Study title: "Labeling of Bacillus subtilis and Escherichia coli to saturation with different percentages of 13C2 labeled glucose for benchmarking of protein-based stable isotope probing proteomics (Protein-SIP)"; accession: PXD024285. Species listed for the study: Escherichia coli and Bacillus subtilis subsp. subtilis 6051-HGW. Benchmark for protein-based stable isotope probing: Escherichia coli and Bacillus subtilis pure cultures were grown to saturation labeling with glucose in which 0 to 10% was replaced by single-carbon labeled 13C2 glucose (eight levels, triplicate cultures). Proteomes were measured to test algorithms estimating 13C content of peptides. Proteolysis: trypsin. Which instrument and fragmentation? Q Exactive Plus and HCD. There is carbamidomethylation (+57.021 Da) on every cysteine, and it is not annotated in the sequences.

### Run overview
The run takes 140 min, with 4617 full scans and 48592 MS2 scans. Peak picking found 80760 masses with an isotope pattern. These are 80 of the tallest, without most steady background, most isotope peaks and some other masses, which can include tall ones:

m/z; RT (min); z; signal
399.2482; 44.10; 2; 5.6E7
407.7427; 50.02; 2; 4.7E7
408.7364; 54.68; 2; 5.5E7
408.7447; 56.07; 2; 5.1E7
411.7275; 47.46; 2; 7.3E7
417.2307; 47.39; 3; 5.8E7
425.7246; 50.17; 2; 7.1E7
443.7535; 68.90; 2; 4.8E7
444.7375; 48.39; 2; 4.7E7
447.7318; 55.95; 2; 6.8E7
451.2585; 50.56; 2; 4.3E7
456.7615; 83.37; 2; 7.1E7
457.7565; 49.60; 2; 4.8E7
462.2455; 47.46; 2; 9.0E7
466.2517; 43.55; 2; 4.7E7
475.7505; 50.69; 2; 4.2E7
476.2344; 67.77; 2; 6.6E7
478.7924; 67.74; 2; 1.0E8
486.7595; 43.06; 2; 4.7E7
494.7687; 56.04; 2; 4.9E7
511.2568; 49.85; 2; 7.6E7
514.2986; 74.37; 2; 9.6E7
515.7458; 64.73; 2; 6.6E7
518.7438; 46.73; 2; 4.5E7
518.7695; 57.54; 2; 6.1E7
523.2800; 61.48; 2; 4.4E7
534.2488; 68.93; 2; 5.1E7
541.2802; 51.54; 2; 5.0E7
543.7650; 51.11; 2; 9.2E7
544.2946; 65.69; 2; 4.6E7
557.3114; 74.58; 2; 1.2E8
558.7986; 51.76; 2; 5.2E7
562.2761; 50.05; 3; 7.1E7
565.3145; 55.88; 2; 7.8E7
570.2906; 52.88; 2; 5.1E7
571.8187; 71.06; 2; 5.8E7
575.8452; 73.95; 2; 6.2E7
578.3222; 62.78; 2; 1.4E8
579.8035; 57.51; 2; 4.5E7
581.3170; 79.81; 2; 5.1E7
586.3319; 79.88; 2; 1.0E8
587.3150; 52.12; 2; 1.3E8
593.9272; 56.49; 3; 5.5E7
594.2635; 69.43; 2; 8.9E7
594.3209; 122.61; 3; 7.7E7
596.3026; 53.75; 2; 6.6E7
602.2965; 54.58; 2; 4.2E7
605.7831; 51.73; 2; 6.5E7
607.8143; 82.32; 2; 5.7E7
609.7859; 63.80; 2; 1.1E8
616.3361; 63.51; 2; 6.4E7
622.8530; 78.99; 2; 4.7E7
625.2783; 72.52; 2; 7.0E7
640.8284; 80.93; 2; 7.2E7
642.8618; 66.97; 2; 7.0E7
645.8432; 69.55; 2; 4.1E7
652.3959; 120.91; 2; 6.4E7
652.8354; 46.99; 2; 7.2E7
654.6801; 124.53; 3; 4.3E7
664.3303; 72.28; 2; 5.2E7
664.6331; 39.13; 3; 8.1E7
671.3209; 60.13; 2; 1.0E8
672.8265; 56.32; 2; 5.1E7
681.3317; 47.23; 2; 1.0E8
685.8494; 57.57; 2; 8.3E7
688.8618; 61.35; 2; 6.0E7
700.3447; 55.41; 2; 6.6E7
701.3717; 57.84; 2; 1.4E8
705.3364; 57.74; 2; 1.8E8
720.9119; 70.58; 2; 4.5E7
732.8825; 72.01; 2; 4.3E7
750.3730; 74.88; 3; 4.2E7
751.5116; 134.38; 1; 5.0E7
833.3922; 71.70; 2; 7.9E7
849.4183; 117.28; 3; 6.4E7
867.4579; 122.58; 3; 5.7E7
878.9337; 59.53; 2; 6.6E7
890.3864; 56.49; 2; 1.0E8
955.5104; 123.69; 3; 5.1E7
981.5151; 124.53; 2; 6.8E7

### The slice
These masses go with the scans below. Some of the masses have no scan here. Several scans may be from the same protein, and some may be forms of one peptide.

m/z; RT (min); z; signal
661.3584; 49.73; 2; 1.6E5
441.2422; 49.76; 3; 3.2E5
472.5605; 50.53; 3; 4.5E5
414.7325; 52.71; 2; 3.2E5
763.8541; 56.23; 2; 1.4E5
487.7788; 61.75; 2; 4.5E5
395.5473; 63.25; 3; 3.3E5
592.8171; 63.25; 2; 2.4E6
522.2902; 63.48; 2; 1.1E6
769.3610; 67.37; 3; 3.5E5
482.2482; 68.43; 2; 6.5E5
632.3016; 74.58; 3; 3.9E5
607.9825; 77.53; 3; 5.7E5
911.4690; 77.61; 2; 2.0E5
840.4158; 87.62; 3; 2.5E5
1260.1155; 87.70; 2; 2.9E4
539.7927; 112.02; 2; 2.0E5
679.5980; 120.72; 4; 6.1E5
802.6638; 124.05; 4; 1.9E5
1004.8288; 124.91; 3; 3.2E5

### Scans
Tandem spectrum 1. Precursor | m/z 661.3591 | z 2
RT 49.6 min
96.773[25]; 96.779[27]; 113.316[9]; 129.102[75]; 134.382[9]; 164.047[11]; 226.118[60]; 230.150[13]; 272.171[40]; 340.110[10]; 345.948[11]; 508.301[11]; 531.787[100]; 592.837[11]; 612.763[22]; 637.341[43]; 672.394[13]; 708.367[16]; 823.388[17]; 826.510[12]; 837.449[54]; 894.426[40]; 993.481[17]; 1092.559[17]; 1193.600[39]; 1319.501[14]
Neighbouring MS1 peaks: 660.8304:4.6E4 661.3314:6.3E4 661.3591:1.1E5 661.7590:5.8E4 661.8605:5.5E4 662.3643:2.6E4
Peptide call: KTVVADGVGQGYK (confidence 0.99)
Marked peaks:
129.102,y1-18
230.150,b2
708.367,y7
823.388,y8
894.426,y9
993.481,y10
1092.559,y11
1193.600,y12

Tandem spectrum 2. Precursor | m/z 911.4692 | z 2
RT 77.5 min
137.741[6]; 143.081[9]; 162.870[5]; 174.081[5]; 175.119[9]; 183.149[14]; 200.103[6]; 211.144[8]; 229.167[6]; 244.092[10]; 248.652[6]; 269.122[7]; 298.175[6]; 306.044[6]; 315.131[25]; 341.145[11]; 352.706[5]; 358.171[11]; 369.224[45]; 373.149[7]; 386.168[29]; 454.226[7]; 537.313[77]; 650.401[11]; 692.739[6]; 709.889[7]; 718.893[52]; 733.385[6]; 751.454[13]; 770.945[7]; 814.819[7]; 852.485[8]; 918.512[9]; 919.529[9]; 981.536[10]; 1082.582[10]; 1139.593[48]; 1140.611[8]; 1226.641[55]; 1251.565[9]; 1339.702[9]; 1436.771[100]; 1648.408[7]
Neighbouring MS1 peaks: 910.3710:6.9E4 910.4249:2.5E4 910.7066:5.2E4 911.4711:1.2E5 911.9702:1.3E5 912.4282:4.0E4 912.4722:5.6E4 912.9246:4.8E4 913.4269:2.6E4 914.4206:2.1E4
Peptide call: AAGDAPLSGTETTLPAPPR (confidence 0.99)
Marked peaks:
143.081,b2
175.119,y1
183.149,PL-28 internal
200.103,b3
211.144,PL internal
244.092,AGD internal
298.175,PLS internal
315.131,b4
341.145,GDAP internal
358.171,a5
369.224,y3
386.168,b5
537.313,y5
650.401,y6
709.889,y14-18^2
718.893,y14^2
751.454,y7
852.485,y8
981.536,y9
1082.582,y10
1139.593,y11
1226.641,y12
1339.702,y13
1436.771,y14

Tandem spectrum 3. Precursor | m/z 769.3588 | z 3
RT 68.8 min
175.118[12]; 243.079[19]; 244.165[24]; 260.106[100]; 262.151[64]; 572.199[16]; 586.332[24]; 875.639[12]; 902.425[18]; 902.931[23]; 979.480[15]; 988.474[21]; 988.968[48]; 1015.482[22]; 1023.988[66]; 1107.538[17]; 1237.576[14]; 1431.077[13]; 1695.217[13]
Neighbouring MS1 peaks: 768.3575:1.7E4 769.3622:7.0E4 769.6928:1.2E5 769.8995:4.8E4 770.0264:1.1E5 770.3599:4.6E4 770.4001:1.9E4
Peptide call: MQATATTLDHEQEYTPINSR (confidence 0.90)
Marked peaks:
175.118,y1
243.079,b2-17
260.106,b2
262.151,y2
586.332,y5
902.425,y15^2
902.931,y15^2 13C
979.480,y8
988.474,y17^2
988.968,y17^2 13C
1015.482,y18-17^2
1023.988,y18^2
1107.538,y9

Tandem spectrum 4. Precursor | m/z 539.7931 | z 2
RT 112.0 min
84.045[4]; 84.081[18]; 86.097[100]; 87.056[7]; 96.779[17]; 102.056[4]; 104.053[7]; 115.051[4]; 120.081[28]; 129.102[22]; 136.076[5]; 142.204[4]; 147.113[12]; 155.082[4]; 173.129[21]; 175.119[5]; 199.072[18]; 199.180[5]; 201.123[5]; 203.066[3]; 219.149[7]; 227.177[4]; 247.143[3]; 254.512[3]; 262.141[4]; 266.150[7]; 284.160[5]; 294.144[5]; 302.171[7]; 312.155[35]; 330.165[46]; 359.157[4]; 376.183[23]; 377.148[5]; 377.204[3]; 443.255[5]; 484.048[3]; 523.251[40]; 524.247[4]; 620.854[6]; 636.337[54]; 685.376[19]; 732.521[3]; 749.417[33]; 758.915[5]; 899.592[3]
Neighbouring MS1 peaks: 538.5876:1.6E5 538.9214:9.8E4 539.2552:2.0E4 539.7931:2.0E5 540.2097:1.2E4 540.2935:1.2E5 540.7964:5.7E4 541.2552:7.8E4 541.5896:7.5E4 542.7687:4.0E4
Peptide call: (ac)-SSLLLFNDK (confidence 0.99)
Marked peaks:
84.081,Imm-K-17
86.097,Imm-L/I
87.056,Imm-N
102.056,a1
120.081,Imm-F
129.102,y1-18
147.113,y1
173.129,SL-28 internal
199.072,b2-18
199.180,LL-28 internal
201.123,SL internal
227.177,LL internal
262.141,y2
302.171,a3
312.155,b3-18
330.165,b3
359.157,y3-17
376.183,y3
377.148,FND internal
443.255,b4
523.251,y4
636.337,y5
749.417,y6

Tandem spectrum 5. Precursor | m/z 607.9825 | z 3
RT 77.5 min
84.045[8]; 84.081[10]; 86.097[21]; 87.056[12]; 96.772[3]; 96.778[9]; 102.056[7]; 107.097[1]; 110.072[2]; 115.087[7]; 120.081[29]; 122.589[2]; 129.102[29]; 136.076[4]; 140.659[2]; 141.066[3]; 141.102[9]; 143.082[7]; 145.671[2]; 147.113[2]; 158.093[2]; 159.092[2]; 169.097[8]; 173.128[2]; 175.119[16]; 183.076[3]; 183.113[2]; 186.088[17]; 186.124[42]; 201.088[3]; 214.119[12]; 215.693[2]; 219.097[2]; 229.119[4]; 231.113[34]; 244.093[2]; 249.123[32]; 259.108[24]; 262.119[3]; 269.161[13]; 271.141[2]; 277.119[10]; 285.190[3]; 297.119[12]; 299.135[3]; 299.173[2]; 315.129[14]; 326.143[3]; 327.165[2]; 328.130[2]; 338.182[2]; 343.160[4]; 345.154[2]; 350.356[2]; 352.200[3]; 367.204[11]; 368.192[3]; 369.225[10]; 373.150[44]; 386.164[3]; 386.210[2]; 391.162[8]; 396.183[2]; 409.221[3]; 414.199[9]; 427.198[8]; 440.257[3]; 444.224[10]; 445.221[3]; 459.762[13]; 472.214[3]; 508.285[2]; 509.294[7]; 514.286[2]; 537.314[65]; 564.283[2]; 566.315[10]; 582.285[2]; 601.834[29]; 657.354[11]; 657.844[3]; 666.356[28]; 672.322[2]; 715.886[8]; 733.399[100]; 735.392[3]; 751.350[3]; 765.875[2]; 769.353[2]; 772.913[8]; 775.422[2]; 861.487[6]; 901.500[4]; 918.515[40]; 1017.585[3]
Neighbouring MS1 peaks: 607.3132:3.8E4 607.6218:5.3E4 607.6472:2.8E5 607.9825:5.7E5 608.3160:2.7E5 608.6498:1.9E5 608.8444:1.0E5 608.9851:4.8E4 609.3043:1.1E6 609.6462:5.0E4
Same neutral mass as scan 2, in a different charge state and at about the same time. The peaks in common include that scan's b2, b4, b5, y1, y3 and y5.
Peptide call: AAGDAPLSGTETTLPAPPR (confidence 0.90)
Marked peaks:
84.045,Imm-E-18
86.097,Imm-L/I
102.056,Imm-E
115.087,a2
143.082,b2
158.093,y1-17
175.119,y1
269.161,y5^2
297.119,b4-18
315.129,b4
352.200,y3-17
369.225,y3
386.164,b5
440.257,y4
537.314,y5

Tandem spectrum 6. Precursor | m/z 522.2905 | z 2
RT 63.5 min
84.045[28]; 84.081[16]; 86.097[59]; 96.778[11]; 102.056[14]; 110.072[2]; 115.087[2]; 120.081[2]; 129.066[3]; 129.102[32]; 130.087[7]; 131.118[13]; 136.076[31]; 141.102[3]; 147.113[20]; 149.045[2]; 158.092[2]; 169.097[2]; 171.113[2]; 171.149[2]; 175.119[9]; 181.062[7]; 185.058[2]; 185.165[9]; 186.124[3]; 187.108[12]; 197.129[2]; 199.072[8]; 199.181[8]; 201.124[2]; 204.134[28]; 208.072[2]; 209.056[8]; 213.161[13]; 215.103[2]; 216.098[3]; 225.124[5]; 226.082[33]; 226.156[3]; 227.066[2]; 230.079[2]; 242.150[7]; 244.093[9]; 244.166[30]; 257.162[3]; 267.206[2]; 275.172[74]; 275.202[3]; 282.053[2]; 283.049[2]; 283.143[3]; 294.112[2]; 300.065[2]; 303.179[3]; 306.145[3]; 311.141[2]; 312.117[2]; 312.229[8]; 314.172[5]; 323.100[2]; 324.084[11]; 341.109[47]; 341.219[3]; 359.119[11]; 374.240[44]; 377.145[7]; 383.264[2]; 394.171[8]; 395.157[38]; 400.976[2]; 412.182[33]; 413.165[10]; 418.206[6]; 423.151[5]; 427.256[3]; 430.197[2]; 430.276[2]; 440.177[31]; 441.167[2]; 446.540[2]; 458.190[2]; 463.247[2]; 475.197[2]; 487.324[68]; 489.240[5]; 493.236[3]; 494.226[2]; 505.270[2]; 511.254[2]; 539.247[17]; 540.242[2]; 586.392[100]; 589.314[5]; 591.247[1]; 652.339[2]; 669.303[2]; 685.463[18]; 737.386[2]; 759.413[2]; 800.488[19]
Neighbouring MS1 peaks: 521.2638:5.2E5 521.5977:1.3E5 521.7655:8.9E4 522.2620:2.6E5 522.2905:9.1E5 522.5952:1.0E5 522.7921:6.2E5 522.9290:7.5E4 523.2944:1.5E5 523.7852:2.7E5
Peptide call: ENDVVLVAGK (confidence 0.99)
Marked peaks:
84.045,Imm-E-18
84.081,Imm-K-17
86.097,Imm-L/I
102.056,a1
129.066,AG internal
129.102,y1-18
130.087,y1-17
147.113,y1
171.113,VA internal
185.165,VL-28 internal
186.124,y2-18
187.108,y2-17
204.134,y2
213.161,VL internal
215.103,DV internal
216.098,a2
226.082,b2-18
227.066,b2-17
230.079,ND internal
244.093,b2
244.166,y5^2
257.162,y3-18
275.172,y3
312.229,VVL internal
314.172,DVV internal
341.109,b3-18
341.219,LVAG internal
359.119,b3
374.240,y4
383.264,VLVA internal
427.256,DVVL internal
430.197,a4
440.177,b4-18
458.190,b4
487.324,y5
539.247,b5-18
586.392,y6
685.463,y7
800.488,y8

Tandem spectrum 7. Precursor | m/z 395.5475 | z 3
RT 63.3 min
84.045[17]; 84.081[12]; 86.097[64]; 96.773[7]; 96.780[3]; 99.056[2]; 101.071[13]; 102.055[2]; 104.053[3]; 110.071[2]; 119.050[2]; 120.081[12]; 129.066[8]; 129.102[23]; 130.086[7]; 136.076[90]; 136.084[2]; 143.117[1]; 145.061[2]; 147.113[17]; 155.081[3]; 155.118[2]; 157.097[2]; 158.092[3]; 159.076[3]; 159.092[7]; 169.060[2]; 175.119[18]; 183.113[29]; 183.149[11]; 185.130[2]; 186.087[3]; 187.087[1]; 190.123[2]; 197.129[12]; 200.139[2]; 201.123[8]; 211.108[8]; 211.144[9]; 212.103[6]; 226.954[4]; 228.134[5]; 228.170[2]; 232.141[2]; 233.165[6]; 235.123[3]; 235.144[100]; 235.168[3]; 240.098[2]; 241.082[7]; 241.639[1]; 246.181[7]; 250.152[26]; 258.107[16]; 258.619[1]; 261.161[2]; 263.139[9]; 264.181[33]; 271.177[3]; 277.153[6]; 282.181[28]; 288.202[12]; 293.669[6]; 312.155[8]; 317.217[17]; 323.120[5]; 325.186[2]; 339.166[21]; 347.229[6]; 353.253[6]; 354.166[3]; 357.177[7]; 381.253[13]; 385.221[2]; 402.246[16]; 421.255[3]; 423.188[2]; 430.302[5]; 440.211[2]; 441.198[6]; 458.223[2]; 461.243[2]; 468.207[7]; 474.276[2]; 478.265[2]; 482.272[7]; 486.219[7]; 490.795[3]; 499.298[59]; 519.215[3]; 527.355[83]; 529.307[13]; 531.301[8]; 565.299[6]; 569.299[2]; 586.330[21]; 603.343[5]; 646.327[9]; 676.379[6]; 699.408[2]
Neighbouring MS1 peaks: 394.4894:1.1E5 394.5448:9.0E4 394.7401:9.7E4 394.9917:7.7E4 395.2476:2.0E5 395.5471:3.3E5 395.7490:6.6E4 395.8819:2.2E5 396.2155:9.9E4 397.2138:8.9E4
Peptide call: EVQEISPNLR (confidence 0.98)
Marked peaks:
84.045,Imm-E-18
86.097,Imm-L/I
101.071,Imm-Q
102.055,a1
158.092,y1-17
175.119,y1
201.123,a2
211.108,b2-18
241.639,y4-17^2
250.152,y4^2
271.177,y2-17
288.202,y2
293.669,y5^2
325.186,PNL internal
339.166,b3-18
357.177,b3
385.221,y3-17
402.246,y3
458.223,a4
468.207,b4-18
482.272,y4-17
486.219,b4
499.298,y4
569.299,y5-17
586.330,y5
699.408,y6

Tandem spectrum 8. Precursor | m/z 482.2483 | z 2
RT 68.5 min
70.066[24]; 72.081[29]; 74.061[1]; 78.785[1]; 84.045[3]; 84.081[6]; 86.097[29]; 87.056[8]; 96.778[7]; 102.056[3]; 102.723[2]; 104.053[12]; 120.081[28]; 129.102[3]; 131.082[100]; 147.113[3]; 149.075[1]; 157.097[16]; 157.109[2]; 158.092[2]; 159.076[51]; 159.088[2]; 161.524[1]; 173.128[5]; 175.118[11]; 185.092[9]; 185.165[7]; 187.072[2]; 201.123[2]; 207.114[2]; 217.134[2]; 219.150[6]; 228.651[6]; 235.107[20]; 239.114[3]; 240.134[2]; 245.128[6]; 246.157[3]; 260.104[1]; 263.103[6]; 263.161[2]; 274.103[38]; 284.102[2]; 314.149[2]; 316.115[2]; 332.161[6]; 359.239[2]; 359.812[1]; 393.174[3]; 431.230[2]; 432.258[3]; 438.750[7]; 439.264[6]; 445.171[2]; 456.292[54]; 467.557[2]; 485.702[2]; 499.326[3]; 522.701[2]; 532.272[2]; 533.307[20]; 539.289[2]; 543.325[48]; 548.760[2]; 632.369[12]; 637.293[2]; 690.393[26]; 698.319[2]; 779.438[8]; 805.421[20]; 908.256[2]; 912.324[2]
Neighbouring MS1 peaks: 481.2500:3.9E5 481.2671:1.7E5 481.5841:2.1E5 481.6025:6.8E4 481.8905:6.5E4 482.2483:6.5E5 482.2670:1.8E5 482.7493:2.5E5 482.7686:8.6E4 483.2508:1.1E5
Peptide call: SADFSPLAR (confidence 0.99)
Marked peaks:
70.066,Imm-P
86.097,Imm-L/I
120.081,Imm-F
131.082,a2
157.109,y1-18
158.092,y1-17
159.076,b2
175.118,y1
187.072,AD internal
207.114,FS-28 internal
228.651,y4^2
235.107,FS internal
246.157,y2
263.103,DF internal
263.161,y5-18^2
274.103,b3
359.239,y3
439.264,y4-17
456.292,y4
543.325,y5
690.393,y6
805.421,y7
Probable second peptide in the scan: SPFVTSGIR, 2+, precursor 482.27. Ions: b2 185.092, b3 332.161, b4 431.230, y4 432.258, b5 532.272, y5 533.307, y6 632.369, y7 779.438

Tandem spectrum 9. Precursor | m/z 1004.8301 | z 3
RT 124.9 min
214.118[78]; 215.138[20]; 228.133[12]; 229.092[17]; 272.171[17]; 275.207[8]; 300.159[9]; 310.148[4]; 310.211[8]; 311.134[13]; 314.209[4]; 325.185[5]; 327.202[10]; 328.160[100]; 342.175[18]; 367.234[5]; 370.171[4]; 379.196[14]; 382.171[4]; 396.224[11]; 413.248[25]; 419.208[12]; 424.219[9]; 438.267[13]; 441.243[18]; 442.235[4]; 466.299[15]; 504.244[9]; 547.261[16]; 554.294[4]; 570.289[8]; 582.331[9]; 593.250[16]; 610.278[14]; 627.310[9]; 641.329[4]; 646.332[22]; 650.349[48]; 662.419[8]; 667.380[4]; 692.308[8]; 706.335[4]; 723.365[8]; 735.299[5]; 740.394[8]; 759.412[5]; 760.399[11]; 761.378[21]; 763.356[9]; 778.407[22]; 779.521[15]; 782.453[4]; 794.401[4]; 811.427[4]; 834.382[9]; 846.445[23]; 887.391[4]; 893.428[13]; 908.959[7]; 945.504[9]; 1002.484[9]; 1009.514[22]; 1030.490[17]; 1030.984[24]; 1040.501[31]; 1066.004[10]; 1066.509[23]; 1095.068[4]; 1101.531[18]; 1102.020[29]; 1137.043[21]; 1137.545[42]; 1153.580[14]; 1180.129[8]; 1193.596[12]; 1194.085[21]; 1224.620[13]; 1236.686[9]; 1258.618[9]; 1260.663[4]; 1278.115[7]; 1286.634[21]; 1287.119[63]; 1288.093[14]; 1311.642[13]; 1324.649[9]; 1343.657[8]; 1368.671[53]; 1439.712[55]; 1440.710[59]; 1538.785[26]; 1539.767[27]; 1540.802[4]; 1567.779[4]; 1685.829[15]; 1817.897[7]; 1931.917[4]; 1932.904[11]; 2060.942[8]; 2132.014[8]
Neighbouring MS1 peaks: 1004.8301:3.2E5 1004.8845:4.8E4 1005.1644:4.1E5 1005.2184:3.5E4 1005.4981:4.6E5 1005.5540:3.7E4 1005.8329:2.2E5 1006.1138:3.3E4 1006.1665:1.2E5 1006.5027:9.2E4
Peptide call: VNNIGEIAAAGADMFVAGSAIFDQPDYKK (confidence 0.99)
Marked peaks:
214.118,b2
228.133,NI internal
229.092,NN internal
275.207,y2
310.148,b3-18
311.134,b3-17
327.202,IAAA internal
328.160,b3
342.175,NNI internal
413.248,a4
424.219,b4-17
438.267,y3
441.243,b4
504.244,IFDQ internal
610.278,b6-17
627.310,b6
650.349,y5
723.365,b7-17
740.394,b7
760.399,y6-18
761.378,y6-17
778.407,y6
794.401,b8-17
811.427,b8
893.428,y7
908.959,y16^2
1030.490,y19^2
1030.984,y19^2 13C
1040.501,y8
1066.004,y20^2
1066.509,y20^2 13C
1101.531,y21^2
1137.043,y22^2
1137.545,y22^2 13C
1153.580,y9
1193.596,y23^2
1224.620,y10
1278.115,y25-17^2
1286.634,y25^2
1311.642,y11
1368.671,y12
1439.712,y13
1440.710,y13 13C
1538.785,y14
1685.829,y15
1931.917,y17

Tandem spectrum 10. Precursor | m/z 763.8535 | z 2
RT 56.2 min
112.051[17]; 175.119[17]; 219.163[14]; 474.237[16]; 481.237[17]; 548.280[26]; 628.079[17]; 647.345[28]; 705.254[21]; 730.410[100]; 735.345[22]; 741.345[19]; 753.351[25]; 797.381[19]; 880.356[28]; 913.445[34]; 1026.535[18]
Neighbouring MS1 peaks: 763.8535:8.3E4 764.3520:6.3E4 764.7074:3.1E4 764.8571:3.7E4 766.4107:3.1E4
Peptide call: (pyro)-QAGCTLHEVGTTNR (confidence 0.90)
Marked peaks:
175.119,y1
474.237,y4-17
481.237,TLHE internal
548.280,y5
647.345,y6
880.356,b8
913.445,y8
1026.535,y9

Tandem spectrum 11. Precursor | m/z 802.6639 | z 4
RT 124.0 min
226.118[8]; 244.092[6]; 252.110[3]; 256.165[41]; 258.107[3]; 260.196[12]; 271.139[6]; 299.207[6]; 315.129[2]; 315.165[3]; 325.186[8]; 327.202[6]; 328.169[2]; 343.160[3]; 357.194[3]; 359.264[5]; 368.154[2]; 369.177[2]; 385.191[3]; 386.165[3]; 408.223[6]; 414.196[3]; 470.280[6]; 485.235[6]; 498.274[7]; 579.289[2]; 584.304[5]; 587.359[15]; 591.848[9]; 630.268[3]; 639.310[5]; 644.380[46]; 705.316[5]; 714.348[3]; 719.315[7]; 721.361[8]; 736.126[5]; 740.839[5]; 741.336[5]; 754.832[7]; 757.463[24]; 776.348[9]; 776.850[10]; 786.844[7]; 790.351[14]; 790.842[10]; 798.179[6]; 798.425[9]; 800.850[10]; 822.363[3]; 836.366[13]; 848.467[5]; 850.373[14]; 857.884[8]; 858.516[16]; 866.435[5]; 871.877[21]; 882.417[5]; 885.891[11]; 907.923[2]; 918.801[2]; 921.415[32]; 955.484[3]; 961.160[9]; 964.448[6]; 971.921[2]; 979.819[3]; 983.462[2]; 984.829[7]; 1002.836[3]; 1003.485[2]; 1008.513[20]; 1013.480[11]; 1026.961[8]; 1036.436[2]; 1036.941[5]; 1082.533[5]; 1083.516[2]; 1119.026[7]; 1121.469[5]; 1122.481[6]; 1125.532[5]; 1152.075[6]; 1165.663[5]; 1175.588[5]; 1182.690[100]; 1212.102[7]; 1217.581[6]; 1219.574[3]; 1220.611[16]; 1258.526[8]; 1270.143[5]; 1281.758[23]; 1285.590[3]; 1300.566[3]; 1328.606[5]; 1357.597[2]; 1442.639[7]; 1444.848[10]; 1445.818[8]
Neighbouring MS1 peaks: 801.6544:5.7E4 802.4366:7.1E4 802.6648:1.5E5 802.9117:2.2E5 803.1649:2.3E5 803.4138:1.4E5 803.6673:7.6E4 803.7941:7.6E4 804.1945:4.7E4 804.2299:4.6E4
Peptide call: ALAAGADVVHFDVMDNHYVPNLTIGPMVLK (confidence 0.99)
Marked peaks:
244.092,GAD internal
252.110,NH internal
256.165,b3
260.196,y2
271.139,AAGA internal
299.207,a4
315.129,AGAD internal
325.186,PNL internal
327.202,b4
328.169,PMV internal
343.160,GADV internal
359.264,y3
385.191,GPMV internal
587.359,y5
591.848,y11^2
644.380,y6
757.463,y7
848.467,y15^2
858.516,y8
882.417,b17^2
961.160,y26^3
984.829,y27^3
1008.513,y28^3
1013.480,b19^2
1119.026,b21^2
1152.075,y20^2
1165.663,y11-17
1182.690,y11
1212.102,y21-17^2
1217.581,b23-17^2
1220.611,y21^2
1270.143,y22^2
1281.758,y12

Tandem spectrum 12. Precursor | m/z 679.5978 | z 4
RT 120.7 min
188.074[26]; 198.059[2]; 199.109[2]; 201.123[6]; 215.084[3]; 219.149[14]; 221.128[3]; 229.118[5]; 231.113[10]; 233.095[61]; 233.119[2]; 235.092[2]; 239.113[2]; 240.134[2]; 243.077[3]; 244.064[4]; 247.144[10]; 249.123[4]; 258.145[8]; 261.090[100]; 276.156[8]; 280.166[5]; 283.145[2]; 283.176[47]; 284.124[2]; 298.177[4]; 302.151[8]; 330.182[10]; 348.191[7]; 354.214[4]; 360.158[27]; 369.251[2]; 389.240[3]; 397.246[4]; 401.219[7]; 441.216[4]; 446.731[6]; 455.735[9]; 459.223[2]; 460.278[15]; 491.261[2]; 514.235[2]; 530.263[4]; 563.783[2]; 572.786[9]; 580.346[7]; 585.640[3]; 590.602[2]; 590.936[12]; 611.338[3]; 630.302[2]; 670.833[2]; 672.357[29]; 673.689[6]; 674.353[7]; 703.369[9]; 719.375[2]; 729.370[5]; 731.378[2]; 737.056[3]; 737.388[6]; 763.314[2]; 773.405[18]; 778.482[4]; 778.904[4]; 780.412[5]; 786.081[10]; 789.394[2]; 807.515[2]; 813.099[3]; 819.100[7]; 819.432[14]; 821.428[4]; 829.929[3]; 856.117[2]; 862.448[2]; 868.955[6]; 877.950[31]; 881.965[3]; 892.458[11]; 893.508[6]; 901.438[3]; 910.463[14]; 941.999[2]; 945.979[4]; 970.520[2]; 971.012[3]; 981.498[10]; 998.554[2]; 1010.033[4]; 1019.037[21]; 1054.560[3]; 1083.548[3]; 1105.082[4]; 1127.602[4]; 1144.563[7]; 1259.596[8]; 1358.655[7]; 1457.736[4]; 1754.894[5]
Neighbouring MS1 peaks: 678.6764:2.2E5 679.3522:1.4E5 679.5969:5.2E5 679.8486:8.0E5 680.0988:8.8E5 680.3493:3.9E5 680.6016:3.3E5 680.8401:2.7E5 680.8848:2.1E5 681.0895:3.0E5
Peptide call: MEVFTAPGKPTVVVDYAHTPDALEK (confidence 0.99)
Marked peaks:
199.109,PT internal
201.123,TV internal
219.149,VF-28 internal
221.128,FT-28 internal
229.118,EV internal
231.113,FT-18 internal
233.095,a2
239.113,HT internal
243.077,b2-18
247.144,VF internal
249.123,FT internal
258.145,y2-18
261.090,b2
276.156,y2
280.166,PTV-18 internal
283.176,PGK internal
284.124,PDA internal
298.177,PTV internal
330.182,VFT-18 internal
348.191,VFT internal
354.214,APGK internal
360.158,b3
389.240,y3
397.246,PTVV internal
446.731,y8-18^2
455.735,y8^2
460.278,y4
491.261,y9^2
563.783,y10-18^2
572.786,y10^2
580.346,PGKPTV internal
585.640,y16^3
611.338,PTVVVD internal
630.302,y11^2
670.833,y12-18^2
672.357,y6
703.369,y20^3
729.370,y13^2
737.056,y21^3
737.388,y21^3 13C
773.405,y7
778.904,y14^2
786.081,y22^3
819.100,y23^3
819.432,y23^3 13C
868.955,y16-18^2
877.950,y16^2
892.458,y8-18
910.463,y8
941.999,y17^2
970.520,y18^2
981.498,y9
1010.033,y19-18^2
1019.037,y19^2
1054.560,y20^2
1105.082,y21^2
1144.563,y10
1259.596,y11
1358.655,y12
1457.736,y13
1754.894,y16

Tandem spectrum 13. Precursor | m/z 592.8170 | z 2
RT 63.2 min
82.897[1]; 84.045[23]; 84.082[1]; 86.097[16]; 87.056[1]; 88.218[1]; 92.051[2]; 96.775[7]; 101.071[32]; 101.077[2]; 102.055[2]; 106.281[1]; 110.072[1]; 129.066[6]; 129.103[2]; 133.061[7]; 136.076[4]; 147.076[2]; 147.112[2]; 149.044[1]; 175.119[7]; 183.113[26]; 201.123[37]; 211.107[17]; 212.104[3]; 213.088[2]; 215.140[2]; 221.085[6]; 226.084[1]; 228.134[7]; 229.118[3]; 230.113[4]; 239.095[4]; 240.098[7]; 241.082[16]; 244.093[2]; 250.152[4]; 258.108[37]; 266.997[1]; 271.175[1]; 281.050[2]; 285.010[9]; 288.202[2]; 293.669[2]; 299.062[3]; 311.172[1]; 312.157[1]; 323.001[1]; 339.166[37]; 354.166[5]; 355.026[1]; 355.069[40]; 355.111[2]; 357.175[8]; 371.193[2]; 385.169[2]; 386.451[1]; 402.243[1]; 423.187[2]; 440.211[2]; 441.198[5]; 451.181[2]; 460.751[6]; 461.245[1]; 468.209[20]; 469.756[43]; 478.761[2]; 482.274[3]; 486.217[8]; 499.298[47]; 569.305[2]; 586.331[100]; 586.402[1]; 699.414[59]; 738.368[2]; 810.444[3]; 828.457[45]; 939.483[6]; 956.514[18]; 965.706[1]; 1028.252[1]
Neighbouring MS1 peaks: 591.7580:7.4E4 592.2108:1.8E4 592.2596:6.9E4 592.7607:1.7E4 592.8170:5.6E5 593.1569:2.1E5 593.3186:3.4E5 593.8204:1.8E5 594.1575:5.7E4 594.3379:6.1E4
The same neutral mass as scan 7, at another charge and at about the same time. Recurring here: scan 7's b4, y1, y2, y3, y4, y5, y5^2 and y6.
Peptide call: EVQEISPNLR (confidence 0.99)
Marked peaks:
84.045,Imm-E-18
86.097,Imm-L/I
87.056,Imm-N
101.071,Imm-Q
102.055,a1
175.119,y1
201.123,a2
211.107,b2-18
212.104,PN internal
228.134,VQ internal
229.118,b2
230.113,QE-28 internal
240.098,QE-18 internal
258.108,QE internal
271.175,y2-17
288.202,y2
293.669,y5^2
339.166,b3-18
357.175,b3
371.193,QEI internal
402.243,y3
468.209,b4-18
469.756,y8-18^2
478.761,y8^2
482.274,y4-17
486.217,b4
499.298,y4
569.305,y5-17
586.331,y5
699.414,y6
810.444,y7-18
828.457,y7
939.483,y8-17
956.514,y8

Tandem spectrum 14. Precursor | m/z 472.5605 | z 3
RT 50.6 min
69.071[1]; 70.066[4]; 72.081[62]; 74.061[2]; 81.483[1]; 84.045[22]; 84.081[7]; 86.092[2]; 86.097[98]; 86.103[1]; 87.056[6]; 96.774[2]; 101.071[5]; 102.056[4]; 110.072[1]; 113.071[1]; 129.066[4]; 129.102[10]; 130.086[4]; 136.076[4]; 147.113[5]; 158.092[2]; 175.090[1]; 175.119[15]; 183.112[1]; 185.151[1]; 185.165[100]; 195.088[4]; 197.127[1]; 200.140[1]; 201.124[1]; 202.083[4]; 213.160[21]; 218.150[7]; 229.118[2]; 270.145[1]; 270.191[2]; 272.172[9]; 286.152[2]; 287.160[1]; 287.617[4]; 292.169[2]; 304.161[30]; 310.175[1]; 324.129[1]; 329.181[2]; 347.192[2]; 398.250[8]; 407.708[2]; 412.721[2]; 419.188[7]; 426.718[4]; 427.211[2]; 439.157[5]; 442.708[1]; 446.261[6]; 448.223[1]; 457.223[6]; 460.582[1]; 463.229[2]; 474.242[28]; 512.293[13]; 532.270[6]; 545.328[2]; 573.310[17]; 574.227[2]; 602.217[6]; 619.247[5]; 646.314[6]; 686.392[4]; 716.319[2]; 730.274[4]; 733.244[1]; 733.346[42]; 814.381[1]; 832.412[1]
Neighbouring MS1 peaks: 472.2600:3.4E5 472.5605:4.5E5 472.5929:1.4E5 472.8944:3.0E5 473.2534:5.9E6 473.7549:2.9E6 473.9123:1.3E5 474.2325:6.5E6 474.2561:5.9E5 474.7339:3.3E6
Peptide call: GHEDYQIVGNQR (confidence 0.99)
Marked peaks:
72.081,Imm-V
84.045,Imm-E-18
86.097,Imm-L/I
87.056,Imm-N
101.071,Imm-Q
102.056,Imm-E
110.072,Imm-H
136.076,Imm-Y
158.092,y1-17
175.119,y1
185.165,IV-28 internal
195.088,b2
213.160,IV internal
286.152,y2-17
287.160,y5^2
324.129,b3
439.157,b4
474.242,y4
573.310,y5
574.227,a5
602.217,b5
686.392,y6
730.274,b6
Probable second peptide in the scan: RIQNAGTEVVEAK, 3+, precursor 472.26. Ions: y1 147.113, y2 218.150, b2 270.191, y3 347.192, b3 398.250, y4 446.261, b4 512.293, y5 545.328

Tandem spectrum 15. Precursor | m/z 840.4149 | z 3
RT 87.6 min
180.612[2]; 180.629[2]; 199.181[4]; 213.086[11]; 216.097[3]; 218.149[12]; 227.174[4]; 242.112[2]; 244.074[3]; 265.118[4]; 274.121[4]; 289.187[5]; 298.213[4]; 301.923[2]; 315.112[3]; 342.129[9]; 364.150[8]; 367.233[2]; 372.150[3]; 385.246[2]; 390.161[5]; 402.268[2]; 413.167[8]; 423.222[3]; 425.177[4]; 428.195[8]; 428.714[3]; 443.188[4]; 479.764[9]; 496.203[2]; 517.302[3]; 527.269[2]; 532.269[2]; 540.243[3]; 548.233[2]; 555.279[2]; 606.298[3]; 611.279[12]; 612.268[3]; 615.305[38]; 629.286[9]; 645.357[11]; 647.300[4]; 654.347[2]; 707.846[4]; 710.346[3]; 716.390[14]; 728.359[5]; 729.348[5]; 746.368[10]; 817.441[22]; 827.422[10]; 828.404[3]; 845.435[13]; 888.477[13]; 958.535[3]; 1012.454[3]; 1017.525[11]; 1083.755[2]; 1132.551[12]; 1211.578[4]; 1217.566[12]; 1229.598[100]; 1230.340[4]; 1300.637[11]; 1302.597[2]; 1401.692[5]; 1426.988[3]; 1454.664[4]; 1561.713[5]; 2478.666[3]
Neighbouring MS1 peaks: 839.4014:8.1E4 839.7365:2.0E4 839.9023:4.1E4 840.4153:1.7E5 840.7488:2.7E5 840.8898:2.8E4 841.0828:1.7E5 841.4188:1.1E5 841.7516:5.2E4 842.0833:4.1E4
Peptide call: SSNTASVVVLCTAPDEATAQDLAAK (confidence 0.99)
Marked peaks:
213.086,PD internal
216.097,NT internal
218.149,y2
274.121,LC internal
289.187,y3
298.213,VVV internal
342.129,PDE internal
372.150,b4-18
385.246,y4-17
390.161,b4
402.268,y4
413.167,APDE internal
443.188,b5-18
517.302,y5
548.233,b6
606.298,y12-18^2
615.305,y12^2
629.286,b7-18
645.357,y6
647.300,b7
716.390,y7
728.359,b8-18
729.348,b8-17
746.368,b8
817.441,y8
827.422,b9-18
828.404,b9-17
845.435,b9
888.477,y9
958.535,b10
1017.525,y10
1132.551,y11
1211.578,y12-18
1229.598,y12
1300.637,y13
1401.692,y14
1561.713,y15

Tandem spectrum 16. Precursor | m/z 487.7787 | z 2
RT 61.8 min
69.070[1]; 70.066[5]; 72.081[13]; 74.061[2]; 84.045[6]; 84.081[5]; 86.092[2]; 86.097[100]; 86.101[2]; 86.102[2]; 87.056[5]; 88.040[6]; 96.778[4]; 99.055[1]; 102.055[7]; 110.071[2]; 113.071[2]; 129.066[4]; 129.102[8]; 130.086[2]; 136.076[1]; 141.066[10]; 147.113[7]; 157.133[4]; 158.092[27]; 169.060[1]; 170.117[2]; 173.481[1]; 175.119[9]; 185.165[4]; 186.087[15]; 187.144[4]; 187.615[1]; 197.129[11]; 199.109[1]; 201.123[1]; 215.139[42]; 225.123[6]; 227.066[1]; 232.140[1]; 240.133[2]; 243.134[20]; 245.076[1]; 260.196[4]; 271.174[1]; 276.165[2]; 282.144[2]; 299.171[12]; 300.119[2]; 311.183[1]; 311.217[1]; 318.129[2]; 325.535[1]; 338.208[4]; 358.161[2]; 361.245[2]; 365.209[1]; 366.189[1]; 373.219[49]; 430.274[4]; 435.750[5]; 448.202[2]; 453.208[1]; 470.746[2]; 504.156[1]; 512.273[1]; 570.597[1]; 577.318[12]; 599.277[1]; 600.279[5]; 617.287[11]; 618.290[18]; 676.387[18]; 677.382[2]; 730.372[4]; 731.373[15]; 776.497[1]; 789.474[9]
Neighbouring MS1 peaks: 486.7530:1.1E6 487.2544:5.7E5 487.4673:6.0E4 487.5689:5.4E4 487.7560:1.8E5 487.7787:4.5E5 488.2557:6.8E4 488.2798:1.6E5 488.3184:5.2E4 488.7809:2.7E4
Peptide call: NALVSETIK (confidence 0.99)
Marked peaks:
72.081,Imm-V
74.061,Imm-T
84.045,Imm-E-18
84.081,Imm-K-17
86.097,Imm-L/I
87.056,a1
102.055,Imm-E
129.102,y1-18
130.086,y1-17
147.113,y1
158.092,a2
169.060,b2-17
186.087,b2
187.144,TI-28 internal
197.129,TI-18 internal
215.139,TI internal
260.196,y2
271.174,a3
282.144,b3-17
299.171,b3
300.119,SET-18 internal
318.129,SET internal
361.245,y3
577.318,y5
676.387,y6
789.474,y7

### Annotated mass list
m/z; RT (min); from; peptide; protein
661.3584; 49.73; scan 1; KTVVADGVGQGYK; yaeH
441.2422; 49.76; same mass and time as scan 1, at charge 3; KTVVADGVGQGYK; yaeH
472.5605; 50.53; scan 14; GHEDYQIVGNQR; murE
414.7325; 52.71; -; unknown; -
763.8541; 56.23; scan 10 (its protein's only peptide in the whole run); (pyro)-QAGCTLHEVGTTNR; selA (rests on one peptide)
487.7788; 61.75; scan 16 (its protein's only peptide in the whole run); NALVSETIK; cpxA (rests on one peptide)
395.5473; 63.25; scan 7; EVQEISPNLR; yaeH
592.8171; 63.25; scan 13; EVQEISPNLR; yaeH
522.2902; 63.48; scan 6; ENDVVLVAGK; murE
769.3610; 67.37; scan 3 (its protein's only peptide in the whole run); MQATATTLDHEQEYTPINSR; yhjE (rests on one peptide)
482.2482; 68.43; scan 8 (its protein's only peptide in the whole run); SADFSPLAR; murD (rests on one peptide)
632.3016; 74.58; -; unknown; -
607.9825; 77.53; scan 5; AAGDAPLSGTETTLPAPPR; yidR
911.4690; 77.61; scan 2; AAGDAPLSGTETTLPAPPR; yidR
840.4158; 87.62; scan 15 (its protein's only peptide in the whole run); SSNTASVVVLCTAPDEATAQDLAAK; cutA (rests on one peptide)
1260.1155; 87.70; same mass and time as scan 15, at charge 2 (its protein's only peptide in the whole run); SSNTASVVVLCTAPDEATAQDLAAK; cutA (rests on one peptide)
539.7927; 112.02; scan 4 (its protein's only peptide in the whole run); (ac)-SSLLLFNDK; pdxK (rests on one peptide)
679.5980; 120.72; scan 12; MEVFTAPGKPTVVVDYAHTPDALEK; murE
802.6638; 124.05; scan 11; ALAAGADVVHFDVMDNHYVPNLTIGPMVLK; rpe
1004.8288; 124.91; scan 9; VNNIGEIAAAGADMFVAGSAIFDQPDYKK; rpe

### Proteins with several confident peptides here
- Scans 1, 7 and 13: 2 peptides of UPF0325 protein YaeH (yaeH, P62769). These scans cover residues 55-77 of its 128 residues.
- Scans 6, 12 and 14: 3 peptides of UDP-N-acetylmuramoyl-L-alanyl-D-glutamate--2,6-diaminopimelate ligase (murE, Q8X9Z2). These scans cover residues 343-367 and 457-478 of its 495 residues.
- Scans 9 and 11: 2 peptides of Ribulose-phosphate 3-epimerase (rpe, P0AG09). These scans cover residues 25-54 and 182-210 of its 225 residues.